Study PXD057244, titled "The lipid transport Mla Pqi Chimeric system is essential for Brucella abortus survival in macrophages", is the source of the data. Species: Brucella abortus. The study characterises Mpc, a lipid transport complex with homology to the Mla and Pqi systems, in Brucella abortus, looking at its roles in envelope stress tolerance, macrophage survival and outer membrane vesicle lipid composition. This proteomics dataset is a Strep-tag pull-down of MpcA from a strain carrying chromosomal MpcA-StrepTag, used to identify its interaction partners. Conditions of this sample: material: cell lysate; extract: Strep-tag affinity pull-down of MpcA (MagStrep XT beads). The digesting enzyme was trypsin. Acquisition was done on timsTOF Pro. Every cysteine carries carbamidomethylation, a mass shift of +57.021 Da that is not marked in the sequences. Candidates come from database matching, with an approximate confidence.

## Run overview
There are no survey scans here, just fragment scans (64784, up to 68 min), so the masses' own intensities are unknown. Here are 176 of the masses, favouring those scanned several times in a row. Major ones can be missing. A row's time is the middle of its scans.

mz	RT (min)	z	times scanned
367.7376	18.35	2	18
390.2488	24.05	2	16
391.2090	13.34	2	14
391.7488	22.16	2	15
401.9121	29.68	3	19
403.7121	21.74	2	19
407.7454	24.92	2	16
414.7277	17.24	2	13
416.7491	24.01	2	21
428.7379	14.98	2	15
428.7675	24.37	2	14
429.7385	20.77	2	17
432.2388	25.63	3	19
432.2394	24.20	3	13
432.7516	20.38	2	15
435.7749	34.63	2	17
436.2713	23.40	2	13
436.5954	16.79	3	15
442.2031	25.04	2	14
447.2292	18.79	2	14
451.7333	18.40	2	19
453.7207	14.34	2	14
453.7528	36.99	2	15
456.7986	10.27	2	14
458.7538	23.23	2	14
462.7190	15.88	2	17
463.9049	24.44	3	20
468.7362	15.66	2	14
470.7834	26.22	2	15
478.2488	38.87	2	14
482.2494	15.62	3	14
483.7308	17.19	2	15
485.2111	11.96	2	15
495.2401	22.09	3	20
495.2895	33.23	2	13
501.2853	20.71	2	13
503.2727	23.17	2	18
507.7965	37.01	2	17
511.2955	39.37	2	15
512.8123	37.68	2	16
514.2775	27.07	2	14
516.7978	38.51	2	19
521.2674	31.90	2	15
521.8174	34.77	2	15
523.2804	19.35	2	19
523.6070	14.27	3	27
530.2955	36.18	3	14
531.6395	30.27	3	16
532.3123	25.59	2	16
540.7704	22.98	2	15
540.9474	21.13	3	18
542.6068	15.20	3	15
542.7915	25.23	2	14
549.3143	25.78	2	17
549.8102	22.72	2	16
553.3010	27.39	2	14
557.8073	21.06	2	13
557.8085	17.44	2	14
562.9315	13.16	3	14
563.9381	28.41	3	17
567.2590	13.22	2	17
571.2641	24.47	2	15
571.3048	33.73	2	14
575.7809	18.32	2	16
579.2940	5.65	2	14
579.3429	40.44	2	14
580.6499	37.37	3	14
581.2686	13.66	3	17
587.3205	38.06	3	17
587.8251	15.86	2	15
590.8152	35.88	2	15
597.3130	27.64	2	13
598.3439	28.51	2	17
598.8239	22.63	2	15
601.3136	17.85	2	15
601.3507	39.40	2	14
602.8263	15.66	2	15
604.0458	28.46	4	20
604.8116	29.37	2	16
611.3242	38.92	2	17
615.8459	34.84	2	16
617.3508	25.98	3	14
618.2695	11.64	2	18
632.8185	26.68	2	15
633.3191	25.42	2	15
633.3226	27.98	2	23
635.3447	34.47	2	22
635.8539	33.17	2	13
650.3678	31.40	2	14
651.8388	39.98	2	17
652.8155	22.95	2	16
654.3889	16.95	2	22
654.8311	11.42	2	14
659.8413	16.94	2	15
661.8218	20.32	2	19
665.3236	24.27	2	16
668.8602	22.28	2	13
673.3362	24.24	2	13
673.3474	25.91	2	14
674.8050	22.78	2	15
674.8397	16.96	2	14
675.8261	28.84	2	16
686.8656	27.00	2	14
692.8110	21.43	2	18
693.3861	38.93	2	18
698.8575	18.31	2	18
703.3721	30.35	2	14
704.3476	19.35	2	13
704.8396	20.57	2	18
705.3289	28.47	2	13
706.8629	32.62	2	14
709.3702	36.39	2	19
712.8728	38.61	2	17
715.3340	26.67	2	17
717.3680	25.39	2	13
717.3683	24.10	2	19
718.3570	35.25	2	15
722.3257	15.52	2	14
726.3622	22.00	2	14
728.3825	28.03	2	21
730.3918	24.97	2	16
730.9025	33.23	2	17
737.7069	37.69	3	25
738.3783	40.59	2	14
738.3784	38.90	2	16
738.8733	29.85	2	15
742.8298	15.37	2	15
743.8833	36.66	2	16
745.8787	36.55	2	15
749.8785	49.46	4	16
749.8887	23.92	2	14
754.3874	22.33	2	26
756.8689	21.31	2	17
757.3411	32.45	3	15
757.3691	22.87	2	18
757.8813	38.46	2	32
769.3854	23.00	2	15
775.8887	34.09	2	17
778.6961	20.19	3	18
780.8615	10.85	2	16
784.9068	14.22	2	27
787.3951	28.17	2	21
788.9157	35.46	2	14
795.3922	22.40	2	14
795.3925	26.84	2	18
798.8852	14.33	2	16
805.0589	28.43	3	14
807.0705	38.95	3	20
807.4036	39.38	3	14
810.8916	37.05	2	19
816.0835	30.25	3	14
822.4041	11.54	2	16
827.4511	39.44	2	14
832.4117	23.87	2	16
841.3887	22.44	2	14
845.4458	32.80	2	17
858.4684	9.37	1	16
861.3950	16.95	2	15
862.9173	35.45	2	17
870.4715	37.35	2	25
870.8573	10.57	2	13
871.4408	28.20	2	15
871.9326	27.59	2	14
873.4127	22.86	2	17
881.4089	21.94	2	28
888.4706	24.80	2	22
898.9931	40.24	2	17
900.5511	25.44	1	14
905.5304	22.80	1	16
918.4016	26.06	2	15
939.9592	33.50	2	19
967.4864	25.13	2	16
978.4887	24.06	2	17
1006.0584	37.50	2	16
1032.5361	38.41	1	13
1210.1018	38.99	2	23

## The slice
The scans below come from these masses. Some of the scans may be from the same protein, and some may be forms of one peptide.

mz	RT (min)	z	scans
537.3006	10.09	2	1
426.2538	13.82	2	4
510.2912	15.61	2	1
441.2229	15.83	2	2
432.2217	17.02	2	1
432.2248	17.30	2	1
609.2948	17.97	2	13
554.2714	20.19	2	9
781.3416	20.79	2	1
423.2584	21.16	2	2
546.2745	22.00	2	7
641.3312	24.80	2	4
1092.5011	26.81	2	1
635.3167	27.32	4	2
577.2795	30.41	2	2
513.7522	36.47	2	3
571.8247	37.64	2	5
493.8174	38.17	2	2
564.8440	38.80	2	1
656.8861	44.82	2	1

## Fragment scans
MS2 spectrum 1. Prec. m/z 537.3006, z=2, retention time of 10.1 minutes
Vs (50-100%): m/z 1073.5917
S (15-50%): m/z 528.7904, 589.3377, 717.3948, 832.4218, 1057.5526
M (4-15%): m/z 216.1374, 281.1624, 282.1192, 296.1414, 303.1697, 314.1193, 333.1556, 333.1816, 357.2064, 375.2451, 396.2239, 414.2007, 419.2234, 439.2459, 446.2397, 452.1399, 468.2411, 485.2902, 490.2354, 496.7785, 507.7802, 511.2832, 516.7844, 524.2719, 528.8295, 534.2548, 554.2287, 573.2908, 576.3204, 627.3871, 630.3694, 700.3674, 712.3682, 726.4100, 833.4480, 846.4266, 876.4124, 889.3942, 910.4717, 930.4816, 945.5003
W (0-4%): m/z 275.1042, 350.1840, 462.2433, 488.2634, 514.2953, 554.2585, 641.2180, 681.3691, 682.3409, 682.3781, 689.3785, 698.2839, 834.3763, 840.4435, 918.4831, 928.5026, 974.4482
Assigned peaks: 419.2234 [y4], 589.3377 [y6], 717.3948 [y7], 832.4218 [y8], 945.5003 [y9], 357.2064 [b3], 726.4100 [b7], 840.4435 [b8], 216.1374 [y2-H2O], 514.2953 [y5-H2O], 700.3674 [y7-NH3], 468.2411 [b4-NH3], 910.4717 [b9-NH3], 528.7904 [parent-NH3²⁺], 1073.5917 [parent], 414.2007 [int. IDQG]
Proposed peptide: KIDQGLANSK [secure]

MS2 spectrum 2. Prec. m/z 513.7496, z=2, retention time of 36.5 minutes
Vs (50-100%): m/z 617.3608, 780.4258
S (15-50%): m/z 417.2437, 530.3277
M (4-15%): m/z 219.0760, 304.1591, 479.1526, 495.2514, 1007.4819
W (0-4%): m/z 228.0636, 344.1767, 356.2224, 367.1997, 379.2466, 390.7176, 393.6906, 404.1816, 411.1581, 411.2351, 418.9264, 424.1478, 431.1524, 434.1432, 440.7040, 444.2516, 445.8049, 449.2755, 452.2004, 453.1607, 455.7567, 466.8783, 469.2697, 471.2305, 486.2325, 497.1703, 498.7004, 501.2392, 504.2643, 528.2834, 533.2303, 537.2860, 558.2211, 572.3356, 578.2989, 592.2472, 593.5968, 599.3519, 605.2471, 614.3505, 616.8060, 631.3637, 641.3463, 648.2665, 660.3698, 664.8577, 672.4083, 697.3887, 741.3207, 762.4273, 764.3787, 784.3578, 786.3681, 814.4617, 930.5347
Assigned peaks: 304.1591 [y2], 417.2437 [y3], 530.3277 [y4], 617.3608 [y5], 780.4258 [y6], 390.7176 [y6²⁺], 497.1703 [b4], 599.3519 [y5-H2O], 479.1526 [b4-H2O], 592.2472 [b5-H2O], 219.0760 [a2]
Proposed peptide: DMYSLIER [secure]

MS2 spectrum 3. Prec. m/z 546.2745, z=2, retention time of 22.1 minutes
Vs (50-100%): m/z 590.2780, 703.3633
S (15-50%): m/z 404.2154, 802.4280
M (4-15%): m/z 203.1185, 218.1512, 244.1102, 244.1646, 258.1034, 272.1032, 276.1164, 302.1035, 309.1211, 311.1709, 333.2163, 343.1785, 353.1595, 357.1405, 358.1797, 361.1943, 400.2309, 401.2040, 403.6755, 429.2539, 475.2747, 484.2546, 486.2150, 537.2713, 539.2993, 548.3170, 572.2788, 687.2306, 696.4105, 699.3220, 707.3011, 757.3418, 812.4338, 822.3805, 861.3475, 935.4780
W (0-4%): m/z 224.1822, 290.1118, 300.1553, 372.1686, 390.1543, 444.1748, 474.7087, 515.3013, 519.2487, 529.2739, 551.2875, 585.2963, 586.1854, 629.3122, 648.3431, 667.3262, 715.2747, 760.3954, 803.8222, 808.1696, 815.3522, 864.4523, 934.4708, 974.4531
Assigned peaks: 218.1512 [y2], 404.2154 [y4], 519.2487 [y5], 590.2780 [y6], 703.3633 [y7], 802.4280 [y8], 290.1118 [b3], 572.2788 [y6-H2O], 343.1785 [y7-H2O²⁺], 272.1032 [b3-H2O], 484.2546 [b5-H2O], 537.2713 [parent-H2O²⁺], 300.1553 [int. LAD]
Proposed peptide: GTMVLADADAK [secure]

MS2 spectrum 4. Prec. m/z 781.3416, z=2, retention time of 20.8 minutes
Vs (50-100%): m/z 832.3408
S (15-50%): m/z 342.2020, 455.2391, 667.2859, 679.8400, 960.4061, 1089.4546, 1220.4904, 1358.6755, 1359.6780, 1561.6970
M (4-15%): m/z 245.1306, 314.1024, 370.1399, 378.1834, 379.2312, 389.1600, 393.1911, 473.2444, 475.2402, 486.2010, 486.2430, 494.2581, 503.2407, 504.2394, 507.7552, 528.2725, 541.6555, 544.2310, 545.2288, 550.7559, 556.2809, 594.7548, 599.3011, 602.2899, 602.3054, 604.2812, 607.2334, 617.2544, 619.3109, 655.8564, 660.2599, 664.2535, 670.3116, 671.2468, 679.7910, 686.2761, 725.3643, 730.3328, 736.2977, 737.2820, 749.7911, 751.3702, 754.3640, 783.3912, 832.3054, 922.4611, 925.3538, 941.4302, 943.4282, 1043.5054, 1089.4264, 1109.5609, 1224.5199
Assigned peaks: 607.2334 [y5], 832.3408 [y7], 960.4061 [y8], 1089.4546 [y9], 545.2288 [y9²⁺], 1220.4904 [y10], 667.2859 [y11²⁺], 342.2020 [b3], 473.2444 [b4], 602.2899 [b5], 730.3328 [b6], 455.2391 [b4-H2O], 245.1306 [int. LM], 486.2010 [int. MEQP]
Proposed peptide: EVLMEQPQDDSDR [secure]

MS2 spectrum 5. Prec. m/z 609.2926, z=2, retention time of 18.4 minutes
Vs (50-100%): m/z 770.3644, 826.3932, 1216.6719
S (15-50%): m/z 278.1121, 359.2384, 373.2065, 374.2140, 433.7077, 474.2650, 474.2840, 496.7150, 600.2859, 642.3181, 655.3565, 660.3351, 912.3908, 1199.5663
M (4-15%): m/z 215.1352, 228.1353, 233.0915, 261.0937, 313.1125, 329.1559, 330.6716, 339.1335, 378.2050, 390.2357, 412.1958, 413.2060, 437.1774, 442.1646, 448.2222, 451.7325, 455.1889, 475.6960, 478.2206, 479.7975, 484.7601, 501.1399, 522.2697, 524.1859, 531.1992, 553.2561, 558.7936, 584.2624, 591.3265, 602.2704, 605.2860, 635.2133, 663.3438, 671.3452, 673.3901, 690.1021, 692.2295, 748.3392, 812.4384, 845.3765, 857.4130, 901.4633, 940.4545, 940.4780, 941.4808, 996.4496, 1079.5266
Assigned peaks: none
Proposed peptide: no reliable match

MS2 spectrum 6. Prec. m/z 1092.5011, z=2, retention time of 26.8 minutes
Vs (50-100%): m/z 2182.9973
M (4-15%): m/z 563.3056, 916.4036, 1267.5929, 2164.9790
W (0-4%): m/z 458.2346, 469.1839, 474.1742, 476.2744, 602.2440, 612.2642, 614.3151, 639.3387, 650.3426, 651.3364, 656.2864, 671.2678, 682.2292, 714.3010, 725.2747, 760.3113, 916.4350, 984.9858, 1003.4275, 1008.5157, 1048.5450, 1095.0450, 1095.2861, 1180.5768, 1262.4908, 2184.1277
Assigned peaks: none
Proposed peptide: no confident match

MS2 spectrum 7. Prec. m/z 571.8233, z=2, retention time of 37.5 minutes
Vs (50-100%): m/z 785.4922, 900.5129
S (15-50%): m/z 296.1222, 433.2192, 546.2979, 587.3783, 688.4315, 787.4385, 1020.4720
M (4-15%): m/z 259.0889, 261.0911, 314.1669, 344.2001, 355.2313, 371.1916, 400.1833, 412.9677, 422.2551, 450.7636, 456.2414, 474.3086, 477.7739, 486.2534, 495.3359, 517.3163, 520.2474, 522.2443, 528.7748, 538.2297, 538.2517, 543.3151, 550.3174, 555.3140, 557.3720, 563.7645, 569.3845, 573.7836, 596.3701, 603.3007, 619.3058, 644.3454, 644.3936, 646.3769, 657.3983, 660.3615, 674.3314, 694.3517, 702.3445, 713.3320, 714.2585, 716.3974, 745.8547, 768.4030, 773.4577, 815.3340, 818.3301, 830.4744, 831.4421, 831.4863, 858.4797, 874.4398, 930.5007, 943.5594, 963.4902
Assigned peaks: 474.3086 [y4], 587.3783 [y5], 688.4315 [y6], 785.4922 [y7], 900.5129 [y8], 450.7636 [y8²⁺], 569.3845 [y5-H2O], 538.2517 [b5-H2O]
Proposed peptide: EIDPTLSVLR [secure]
Probable second peptide in the scan: GLIAAAVLSGNR, 2+, precursor 571.34. Ions: 433.2192 [y4], 546.2979 [y5], 787.4385 [y8], 858.4797 [y9]

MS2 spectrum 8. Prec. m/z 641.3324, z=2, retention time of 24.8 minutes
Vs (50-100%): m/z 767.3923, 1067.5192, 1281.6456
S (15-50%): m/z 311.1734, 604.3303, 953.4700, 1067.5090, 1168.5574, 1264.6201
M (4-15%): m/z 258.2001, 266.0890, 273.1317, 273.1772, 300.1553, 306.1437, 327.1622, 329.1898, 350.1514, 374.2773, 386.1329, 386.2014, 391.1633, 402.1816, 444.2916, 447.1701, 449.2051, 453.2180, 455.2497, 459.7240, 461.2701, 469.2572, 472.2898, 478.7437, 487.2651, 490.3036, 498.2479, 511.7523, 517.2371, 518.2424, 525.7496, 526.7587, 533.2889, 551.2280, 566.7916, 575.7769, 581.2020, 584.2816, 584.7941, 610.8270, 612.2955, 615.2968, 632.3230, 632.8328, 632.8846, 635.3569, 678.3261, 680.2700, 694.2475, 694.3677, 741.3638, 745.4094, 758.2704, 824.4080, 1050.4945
Assigned peaks: 374.2773 [y3], 604.3303 [y5], 767.3923 [y6], 953.4700 [y7], 1067.5192 [y8], 1168.5574 [y9], 584.7941 [y9²⁺], 678.3261 [b5], 1050.4945 [y8-NH3], 525.7496 [y8-NH3²⁺], 575.7769 [y9-H2O²⁺], 311.1734 [b3-H2O], 632.3230 [parent-H2O²⁺], 1281.6456 [parent], 350.1514 [int. WY]
Proposed peptide: LTNWYDDVKK [secure]

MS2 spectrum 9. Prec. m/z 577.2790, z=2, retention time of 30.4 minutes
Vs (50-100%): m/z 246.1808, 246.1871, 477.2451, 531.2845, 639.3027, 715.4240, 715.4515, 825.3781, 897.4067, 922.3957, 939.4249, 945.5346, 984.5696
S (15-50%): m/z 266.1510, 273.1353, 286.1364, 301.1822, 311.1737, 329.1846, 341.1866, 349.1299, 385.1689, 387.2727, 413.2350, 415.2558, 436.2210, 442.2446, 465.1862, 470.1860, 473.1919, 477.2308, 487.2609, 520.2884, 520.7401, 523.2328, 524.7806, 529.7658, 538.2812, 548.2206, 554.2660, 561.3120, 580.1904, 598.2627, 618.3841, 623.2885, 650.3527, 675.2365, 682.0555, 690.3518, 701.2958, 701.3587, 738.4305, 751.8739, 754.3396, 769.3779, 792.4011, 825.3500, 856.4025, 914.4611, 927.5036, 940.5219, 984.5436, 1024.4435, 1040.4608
Relative to scan 8, this peptide measures about 128.11 Da lighter. Shifted by that mass, divided by the ion's charge: that scan's y7 to 825.3781 (y6 here), y8 to 939.4249 (y7 here), y9 to 1040.4608 (y8 here), y9²⁺ to 520.7401 (y8²⁺ here).
Assigned peaks: 246.1808 [y2], 639.3027 [y5], 825.3781 [y6], 939.4249 [y7], 1040.4608 [y8], 520.7401 [y8²⁺], 329.1846 [b3], 922.3957 [y7-NH3], 311.1737 [b3-H2O], 301.1822 [a3]
Proposed peptide: LTNWYDDVK [secure]

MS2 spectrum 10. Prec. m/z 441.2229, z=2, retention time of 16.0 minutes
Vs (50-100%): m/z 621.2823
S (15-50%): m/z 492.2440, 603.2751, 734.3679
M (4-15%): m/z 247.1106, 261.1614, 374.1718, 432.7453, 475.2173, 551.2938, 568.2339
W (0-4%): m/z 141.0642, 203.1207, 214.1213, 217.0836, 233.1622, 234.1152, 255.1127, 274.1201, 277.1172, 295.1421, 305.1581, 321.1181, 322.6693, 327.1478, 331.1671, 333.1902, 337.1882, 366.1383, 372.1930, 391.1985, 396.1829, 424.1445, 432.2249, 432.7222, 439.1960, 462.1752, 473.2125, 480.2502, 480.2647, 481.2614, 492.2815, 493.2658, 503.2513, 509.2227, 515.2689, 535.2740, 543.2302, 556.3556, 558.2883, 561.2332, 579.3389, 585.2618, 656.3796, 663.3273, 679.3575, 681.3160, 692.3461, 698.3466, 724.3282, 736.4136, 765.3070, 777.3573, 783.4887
Assigned peaks: 391.1985 [y3], 492.2440 [y4], 621.2823 [y5], 734.3679 [y6], 261.1614 [b2], 374.1718 [y3-NH3], 475.2173 [y4-NH3], 603.2751 [y5-H2O], 372.1930 [b3-H2O], 233.1622 [a2], 432.2249 [parent-H2O²⁺], 217.0836 [int. TD]
Proposed peptide: FLETTDR [secure]

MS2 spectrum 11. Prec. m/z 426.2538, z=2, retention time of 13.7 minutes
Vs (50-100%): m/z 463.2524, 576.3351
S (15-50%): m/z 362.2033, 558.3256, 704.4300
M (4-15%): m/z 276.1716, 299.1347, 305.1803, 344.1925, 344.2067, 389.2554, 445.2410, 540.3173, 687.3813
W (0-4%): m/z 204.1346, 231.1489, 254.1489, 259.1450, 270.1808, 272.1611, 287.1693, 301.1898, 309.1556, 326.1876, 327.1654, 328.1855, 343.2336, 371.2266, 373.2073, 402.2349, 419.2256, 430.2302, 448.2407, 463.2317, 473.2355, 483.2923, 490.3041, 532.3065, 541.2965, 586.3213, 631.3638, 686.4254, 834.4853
Assigned peaks: 204.1346 [y2], 305.1803 [y3], 362.2033 [y4], 463.2524 [y5], 576.3351 [y6], 704.4300 [y7], 276.1716 [b2], 389.2554 [b3], 490.3041 [b4], 287.1693 [y3-H2O], 344.1925 [y4-H2O], 445.2410 [y5-H2O], 558.3256 [y6-H2O], 686.4254 [y7-H2O], 344.2067 [y7-NH3²⁺], 259.1450 [b2-NH3], 687.3813 [b7-H2O], 254.1489 [int. ITG-H2O], 272.1611 [int. ITG], 343.2336 [int. KIT], 373.2073 [int. ITGT]
Proposed peptide: FKITGTGK [secure]

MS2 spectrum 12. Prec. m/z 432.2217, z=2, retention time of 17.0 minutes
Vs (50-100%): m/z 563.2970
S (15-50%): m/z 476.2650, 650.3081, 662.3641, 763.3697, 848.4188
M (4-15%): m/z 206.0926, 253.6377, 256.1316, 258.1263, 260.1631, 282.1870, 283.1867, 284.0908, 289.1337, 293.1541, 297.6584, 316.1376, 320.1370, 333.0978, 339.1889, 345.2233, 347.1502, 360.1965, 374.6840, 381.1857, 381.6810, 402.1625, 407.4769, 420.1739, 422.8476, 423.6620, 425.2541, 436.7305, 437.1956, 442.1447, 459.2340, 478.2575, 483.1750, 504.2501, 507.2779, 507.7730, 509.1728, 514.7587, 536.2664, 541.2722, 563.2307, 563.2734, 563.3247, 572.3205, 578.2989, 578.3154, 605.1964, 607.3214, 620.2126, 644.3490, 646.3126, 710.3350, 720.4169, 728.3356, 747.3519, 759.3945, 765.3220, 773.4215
Assigned peaks: 345.2233 [y3], 476.2650 [y4], 563.2970 [y5], 662.3641 [y6], 459.2340 [y4-NH3], 644.3490 [y6-H2O], 759.3945 [y7-NH3]
Proposed peptide: SNVSMGIR [secure]

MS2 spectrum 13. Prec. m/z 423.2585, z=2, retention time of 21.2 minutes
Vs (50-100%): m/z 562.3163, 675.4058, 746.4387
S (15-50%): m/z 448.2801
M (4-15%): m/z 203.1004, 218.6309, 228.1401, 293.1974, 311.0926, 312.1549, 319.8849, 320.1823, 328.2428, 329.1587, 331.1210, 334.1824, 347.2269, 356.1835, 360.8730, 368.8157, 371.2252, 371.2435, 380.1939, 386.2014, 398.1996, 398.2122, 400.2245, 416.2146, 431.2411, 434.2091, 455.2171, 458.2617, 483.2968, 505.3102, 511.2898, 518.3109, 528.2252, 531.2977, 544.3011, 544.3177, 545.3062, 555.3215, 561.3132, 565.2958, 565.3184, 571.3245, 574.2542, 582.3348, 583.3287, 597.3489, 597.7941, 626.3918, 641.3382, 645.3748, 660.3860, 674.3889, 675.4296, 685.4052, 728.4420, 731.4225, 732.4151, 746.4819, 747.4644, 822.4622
Assigned peaks: 347.2269 [y3], 448.2801 [y4], 562.3163 [y5], 675.4058 [y6], 746.4387 [y7], 544.3011 [y5-H2O], 728.4420 [y7-H2O], 416.2146 [int. LNTS]
Proposed peptide: VALNTSLK [secure]

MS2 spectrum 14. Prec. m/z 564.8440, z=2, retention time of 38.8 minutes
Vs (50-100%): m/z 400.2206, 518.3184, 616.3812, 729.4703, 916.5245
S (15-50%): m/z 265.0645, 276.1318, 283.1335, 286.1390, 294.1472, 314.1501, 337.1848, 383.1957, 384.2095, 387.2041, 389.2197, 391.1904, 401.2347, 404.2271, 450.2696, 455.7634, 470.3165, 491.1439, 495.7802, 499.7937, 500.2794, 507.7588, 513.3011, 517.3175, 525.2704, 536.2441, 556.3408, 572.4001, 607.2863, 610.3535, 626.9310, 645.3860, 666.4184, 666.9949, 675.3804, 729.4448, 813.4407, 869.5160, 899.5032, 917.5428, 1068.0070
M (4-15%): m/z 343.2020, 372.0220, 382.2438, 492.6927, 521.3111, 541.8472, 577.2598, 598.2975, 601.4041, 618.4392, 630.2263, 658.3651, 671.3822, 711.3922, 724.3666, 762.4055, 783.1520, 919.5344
Assigned peaks: 400.2206 [y4], 513.3011 [y5], 916.5245 [y8], 616.3812 [b5], 729.4703 [b6], 286.1390 [y3-NH3], 383.1957 [y4-NH3], 899.5032 [y8-NH3], 499.7937 [y9-NH3²⁺], 389.2197 [int. QFL], 404.2271 [int. KQF]
Proposed peptide: IVKQFLPNGL [probable]

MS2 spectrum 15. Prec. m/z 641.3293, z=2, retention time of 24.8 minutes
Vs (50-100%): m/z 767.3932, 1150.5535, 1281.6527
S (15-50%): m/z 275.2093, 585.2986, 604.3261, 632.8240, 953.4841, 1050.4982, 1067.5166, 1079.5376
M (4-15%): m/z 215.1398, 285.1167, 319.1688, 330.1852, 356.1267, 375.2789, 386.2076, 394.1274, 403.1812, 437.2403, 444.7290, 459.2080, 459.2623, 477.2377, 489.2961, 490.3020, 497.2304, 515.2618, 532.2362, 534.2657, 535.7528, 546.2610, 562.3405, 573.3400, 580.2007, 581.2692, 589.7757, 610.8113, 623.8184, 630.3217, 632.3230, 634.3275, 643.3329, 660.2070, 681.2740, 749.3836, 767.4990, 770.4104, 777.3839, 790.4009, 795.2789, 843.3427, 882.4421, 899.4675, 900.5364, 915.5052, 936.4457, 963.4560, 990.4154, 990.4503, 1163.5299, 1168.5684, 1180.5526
The same precursor as scan 8 and at about the same time. The peaks in common include that scan's y5, y6, y7, y8 and y9.
Assigned peaks: 275.2093 [y2], 489.2961 [y4], 604.3261 [y5], 767.3932 [y6], 953.4841 [y7], 477.2377 [y7²⁺], 1067.5166 [y8], 534.2657 [y8²⁺], 1168.5684 [y9], 215.1398 [b2], 515.2618 [b4], 749.3836 [y6-H2O], 936.4457 [y7-NH3], 1050.4982 [y8-NH3], 1150.5535 [y9-H2O], 990.4154 [b8-NH3], 632.3230 [parent-H2O²⁺], 632.8240 [parent-NH3²⁺], 1281.6527 [parent], 394.1274 [int. YDD], 580.2007 [int. WYDD]
Proposed peptide: LTNWYDDVKK [secure]

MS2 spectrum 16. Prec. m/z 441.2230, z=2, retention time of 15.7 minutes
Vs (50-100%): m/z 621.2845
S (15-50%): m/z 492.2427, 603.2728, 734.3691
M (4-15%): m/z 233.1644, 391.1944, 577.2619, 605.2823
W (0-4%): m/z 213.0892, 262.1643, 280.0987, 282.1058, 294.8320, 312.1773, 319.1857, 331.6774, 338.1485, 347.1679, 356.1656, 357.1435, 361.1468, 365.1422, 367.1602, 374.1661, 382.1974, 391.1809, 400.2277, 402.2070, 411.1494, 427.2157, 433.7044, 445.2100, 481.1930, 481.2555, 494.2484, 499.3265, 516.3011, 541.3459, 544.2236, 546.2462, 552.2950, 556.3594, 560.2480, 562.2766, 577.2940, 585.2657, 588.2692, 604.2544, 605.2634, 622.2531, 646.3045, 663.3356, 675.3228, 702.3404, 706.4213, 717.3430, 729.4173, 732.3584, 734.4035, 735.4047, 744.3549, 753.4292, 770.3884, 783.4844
The same precursor as scan 10 and at about the same time. Recurring here: that scan's y3, y4, y5 and y6.
Assigned peaks: 391.1944 [y3], 492.2427 [y4], 621.2845 [y5], 734.3691 [y6], 374.1661 [y3-NH3], 603.2728 [y5-H2O], 604.2544 [y5-NH3], 717.3430 [y6-NH3], 233.1644 [a2]
Proposed peptide: FLETTDR [secure]

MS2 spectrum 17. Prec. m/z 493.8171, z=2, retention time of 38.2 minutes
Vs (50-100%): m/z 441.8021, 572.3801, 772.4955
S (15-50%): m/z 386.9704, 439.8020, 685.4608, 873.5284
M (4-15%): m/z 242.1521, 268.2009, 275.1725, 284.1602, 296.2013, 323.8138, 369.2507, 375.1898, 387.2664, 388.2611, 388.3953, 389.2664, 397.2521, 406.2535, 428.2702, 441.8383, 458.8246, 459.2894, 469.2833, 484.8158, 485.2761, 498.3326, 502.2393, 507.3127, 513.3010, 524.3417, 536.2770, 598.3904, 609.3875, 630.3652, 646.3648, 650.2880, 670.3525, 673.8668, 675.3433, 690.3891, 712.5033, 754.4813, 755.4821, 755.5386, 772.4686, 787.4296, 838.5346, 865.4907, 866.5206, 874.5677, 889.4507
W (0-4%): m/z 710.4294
Assigned peaks: 275.1725 [y3], 388.2611 [y4], 459.2894 [y5], 572.3801 [y6], 685.4608 [y7], 772.4955 [y8], 873.5284 [y9], 754.4813 [y8-H2O], 428.2702 [y9-H2O²⁺], 284.1602 [b3-H2O], 397.2521 [b4-H2O], 484.8158 [parent-H2O²⁺], 242.1521 [int. ALG]
Proposed peptide: LTSLLALGAK [secure]

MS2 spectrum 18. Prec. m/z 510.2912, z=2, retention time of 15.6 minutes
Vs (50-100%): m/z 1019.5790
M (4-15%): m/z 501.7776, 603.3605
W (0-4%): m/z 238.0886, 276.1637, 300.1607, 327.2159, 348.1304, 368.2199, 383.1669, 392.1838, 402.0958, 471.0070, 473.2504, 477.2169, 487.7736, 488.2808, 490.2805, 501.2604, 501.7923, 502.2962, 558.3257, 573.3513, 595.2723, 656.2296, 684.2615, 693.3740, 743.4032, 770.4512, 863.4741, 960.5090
Assigned peaks: none
Proposed peptide: no confident match

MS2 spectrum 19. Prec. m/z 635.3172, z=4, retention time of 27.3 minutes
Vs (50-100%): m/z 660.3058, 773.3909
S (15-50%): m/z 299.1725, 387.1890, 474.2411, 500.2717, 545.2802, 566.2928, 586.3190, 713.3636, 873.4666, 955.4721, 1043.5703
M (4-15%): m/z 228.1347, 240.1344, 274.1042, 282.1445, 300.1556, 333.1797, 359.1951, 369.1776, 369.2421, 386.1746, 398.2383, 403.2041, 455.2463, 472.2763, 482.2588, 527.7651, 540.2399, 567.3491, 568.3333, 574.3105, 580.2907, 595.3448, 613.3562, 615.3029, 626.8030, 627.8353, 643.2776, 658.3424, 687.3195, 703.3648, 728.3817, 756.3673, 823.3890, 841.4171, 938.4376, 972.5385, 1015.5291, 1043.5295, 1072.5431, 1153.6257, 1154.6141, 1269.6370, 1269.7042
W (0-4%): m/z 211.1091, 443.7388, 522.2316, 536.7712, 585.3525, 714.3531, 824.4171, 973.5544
Assigned peaks: none
Proposed peptide: none found
A peptide near this m/z would explain some peaks: VQAVVAELQGEK, 2+, precursor 635.85. Ions: 228.1347 [b2], 299.1725 [b3], 333.1797 [y3], 398.2383 [b4], 703.3648 [y6], 873.4666 [y8], 972.5385 [y9], 1043.5703 [y10]

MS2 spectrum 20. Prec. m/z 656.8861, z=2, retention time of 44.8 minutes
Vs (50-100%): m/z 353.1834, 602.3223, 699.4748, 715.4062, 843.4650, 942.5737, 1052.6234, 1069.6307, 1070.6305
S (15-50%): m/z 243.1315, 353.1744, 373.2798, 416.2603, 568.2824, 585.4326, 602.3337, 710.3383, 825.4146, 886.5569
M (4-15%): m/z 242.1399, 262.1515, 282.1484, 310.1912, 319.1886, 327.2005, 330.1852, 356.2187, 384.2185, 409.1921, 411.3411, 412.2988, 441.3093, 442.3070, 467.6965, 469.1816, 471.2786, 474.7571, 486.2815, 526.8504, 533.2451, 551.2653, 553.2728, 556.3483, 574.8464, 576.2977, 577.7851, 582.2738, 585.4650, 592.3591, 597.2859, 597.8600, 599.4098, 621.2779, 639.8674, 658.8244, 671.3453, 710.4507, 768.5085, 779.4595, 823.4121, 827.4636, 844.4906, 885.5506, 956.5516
Assigned peaks: 373.2798 [y3], 585.4326 [y5], 699.4748 [y6], 885.5506 [y7], 942.5737 [y8], 1070.6305 [y9], 592.3591 [y10²⁺], 243.1315 [b2], 353.1834 [b3-H2O], 823.4121 [b7-H2O], 327.2005 [int. NLV]
Proposed peptide: ELQGWNLVLLK [secure]
Probable second peptide in the scan: LELLQIADAVAR, 2+, precursor 656.39. Ions: 356.2187 [b3], 416.2603 [y4], 602.3223 [y6], 715.4062 [y7], 843.4650 [y8], 956.5516 [y9], 1069.6307 [y10]

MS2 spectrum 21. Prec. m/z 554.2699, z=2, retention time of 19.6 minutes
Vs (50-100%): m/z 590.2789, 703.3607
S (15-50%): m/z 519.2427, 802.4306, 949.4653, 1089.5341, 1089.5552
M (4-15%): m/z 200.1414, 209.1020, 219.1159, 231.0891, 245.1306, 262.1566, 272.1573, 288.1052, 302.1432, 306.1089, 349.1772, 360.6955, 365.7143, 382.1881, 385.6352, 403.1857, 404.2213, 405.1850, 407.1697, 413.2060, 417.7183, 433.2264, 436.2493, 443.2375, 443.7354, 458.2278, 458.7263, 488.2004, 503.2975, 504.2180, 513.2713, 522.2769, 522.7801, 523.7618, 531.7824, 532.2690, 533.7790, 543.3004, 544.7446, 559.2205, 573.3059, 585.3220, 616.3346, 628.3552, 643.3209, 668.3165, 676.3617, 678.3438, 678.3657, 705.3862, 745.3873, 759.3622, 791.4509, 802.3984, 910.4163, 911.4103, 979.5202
Relative to scan 3, this peptide measures about 15.99 Da heavier. Shared peaks include that scan's y4, y5, y6, y7 and y8. Moved by the same mass: that scan's b3 to 306.1089.
Assigned peaks: 404.2213 [y4], 519.2427 [y5], 590.2789 [y6], 703.3607 [y7], 802.4306 [y8], 949.4653 [y9], 306.1089 [b3], 405.1850 [b4], 200.1414 [y2-H2O], 288.1052 [b3-H2O]
Proposed peptide: GTM[Oxidation]VLADADAK [secure]

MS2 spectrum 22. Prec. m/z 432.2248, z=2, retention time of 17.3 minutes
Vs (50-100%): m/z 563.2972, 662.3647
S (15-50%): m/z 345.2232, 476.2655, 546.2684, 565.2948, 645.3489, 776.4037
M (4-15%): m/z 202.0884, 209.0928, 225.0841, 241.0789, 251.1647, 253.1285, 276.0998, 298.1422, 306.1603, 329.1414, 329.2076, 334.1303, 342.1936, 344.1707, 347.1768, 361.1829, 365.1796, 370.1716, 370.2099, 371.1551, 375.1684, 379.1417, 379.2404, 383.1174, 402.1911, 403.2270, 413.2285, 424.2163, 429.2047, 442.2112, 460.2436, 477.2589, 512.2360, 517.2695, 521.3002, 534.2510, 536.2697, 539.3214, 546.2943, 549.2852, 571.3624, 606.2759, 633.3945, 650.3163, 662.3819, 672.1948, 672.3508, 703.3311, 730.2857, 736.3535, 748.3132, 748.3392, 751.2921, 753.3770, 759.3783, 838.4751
Same precursor as scan 12 and at about the same time. Recurring here: scan 12's y3, y4, y5 and y6.
Assigned peaks: 345.2232 [y3], 476.2655 [y4], 563.2972 [y5], 662.3647 [y6], 776.4037 [y7], 546.2684 [y5-NH3], 759.3783 [y7-NH3], 370.1716 [b4-H2O], 371.1551 [b4-NH3], 276.0998 [int. SMG], 375.1684 [int. VSMG]
Proposed peptide: SNVSMGIR [secure]

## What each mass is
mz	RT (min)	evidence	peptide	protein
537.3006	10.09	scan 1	KIDQGLANSK	btp1
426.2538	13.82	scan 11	FKITGTGK	rpmI
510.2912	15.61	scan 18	no label	-
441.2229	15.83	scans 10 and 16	FLETTDR	HTH-type transcriptional regulator (Q577R3)
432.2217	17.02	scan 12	SNVSMGIR	HTH-type transcriptional regulator (Q577R3)
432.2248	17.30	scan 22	SNVSMGIR	HTH-type transcriptional regulator (Q577R3)
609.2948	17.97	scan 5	no label	-
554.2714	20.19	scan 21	GTM[Oxidation]VLADADAK	rpmI
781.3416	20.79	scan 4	EVLMEQPQDDSDR	HTH-type transcriptional regulator (Q577R3)
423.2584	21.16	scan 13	VALNTSLK	btp1
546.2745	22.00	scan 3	GTMVLADADAK	rpmI
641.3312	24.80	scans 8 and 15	LTNWYDDVKK	HTH-type transcriptional regulator (Q577R3)
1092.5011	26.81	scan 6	no label	-
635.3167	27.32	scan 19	no label	-
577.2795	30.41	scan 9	LTNWYDDVK	HTH-type transcriptional regulator (Q577R3)
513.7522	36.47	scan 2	DMYSLIER	HTH-type transcriptional regulator (Q577R3)
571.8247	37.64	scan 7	EIDPTLSVLR	HTH-type transcriptional regulator (Q577R3)
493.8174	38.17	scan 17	LTSLLALGAK	HTH-type transcriptional regulator (Q577R3)
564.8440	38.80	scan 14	IVKQFLPNGL	rpmI
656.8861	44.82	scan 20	ELQGWNLVLLK	HTH-type transcriptional regulator (Q577R3)

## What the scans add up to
- Scans 1 and 13: 2 peptides of Probable 2' cyclic ADP-D-ribose synthase TcpB (btp1, Q2YPC4). These scans cover residues 164-173 and 230-237 of its 250 residues.
- Scans 2, 4, 7, 8, 9, 10, 12, 15, 16, 17, 20 and 22: 9 peptides of HTH-type transcriptional regulator (BruAb2_0715, Q577R3). These scans cover residues 55-73, 104-126, 134-151, 157-166 and 170-176 of its 194 residues.
- Scans 3, 11, 14 and 21: 3 peptides of Large ribosomal subunit protein bL35 (rpmI, Q57AE3). These scans cover residues 14-21 and 46-66 of its 66 residues.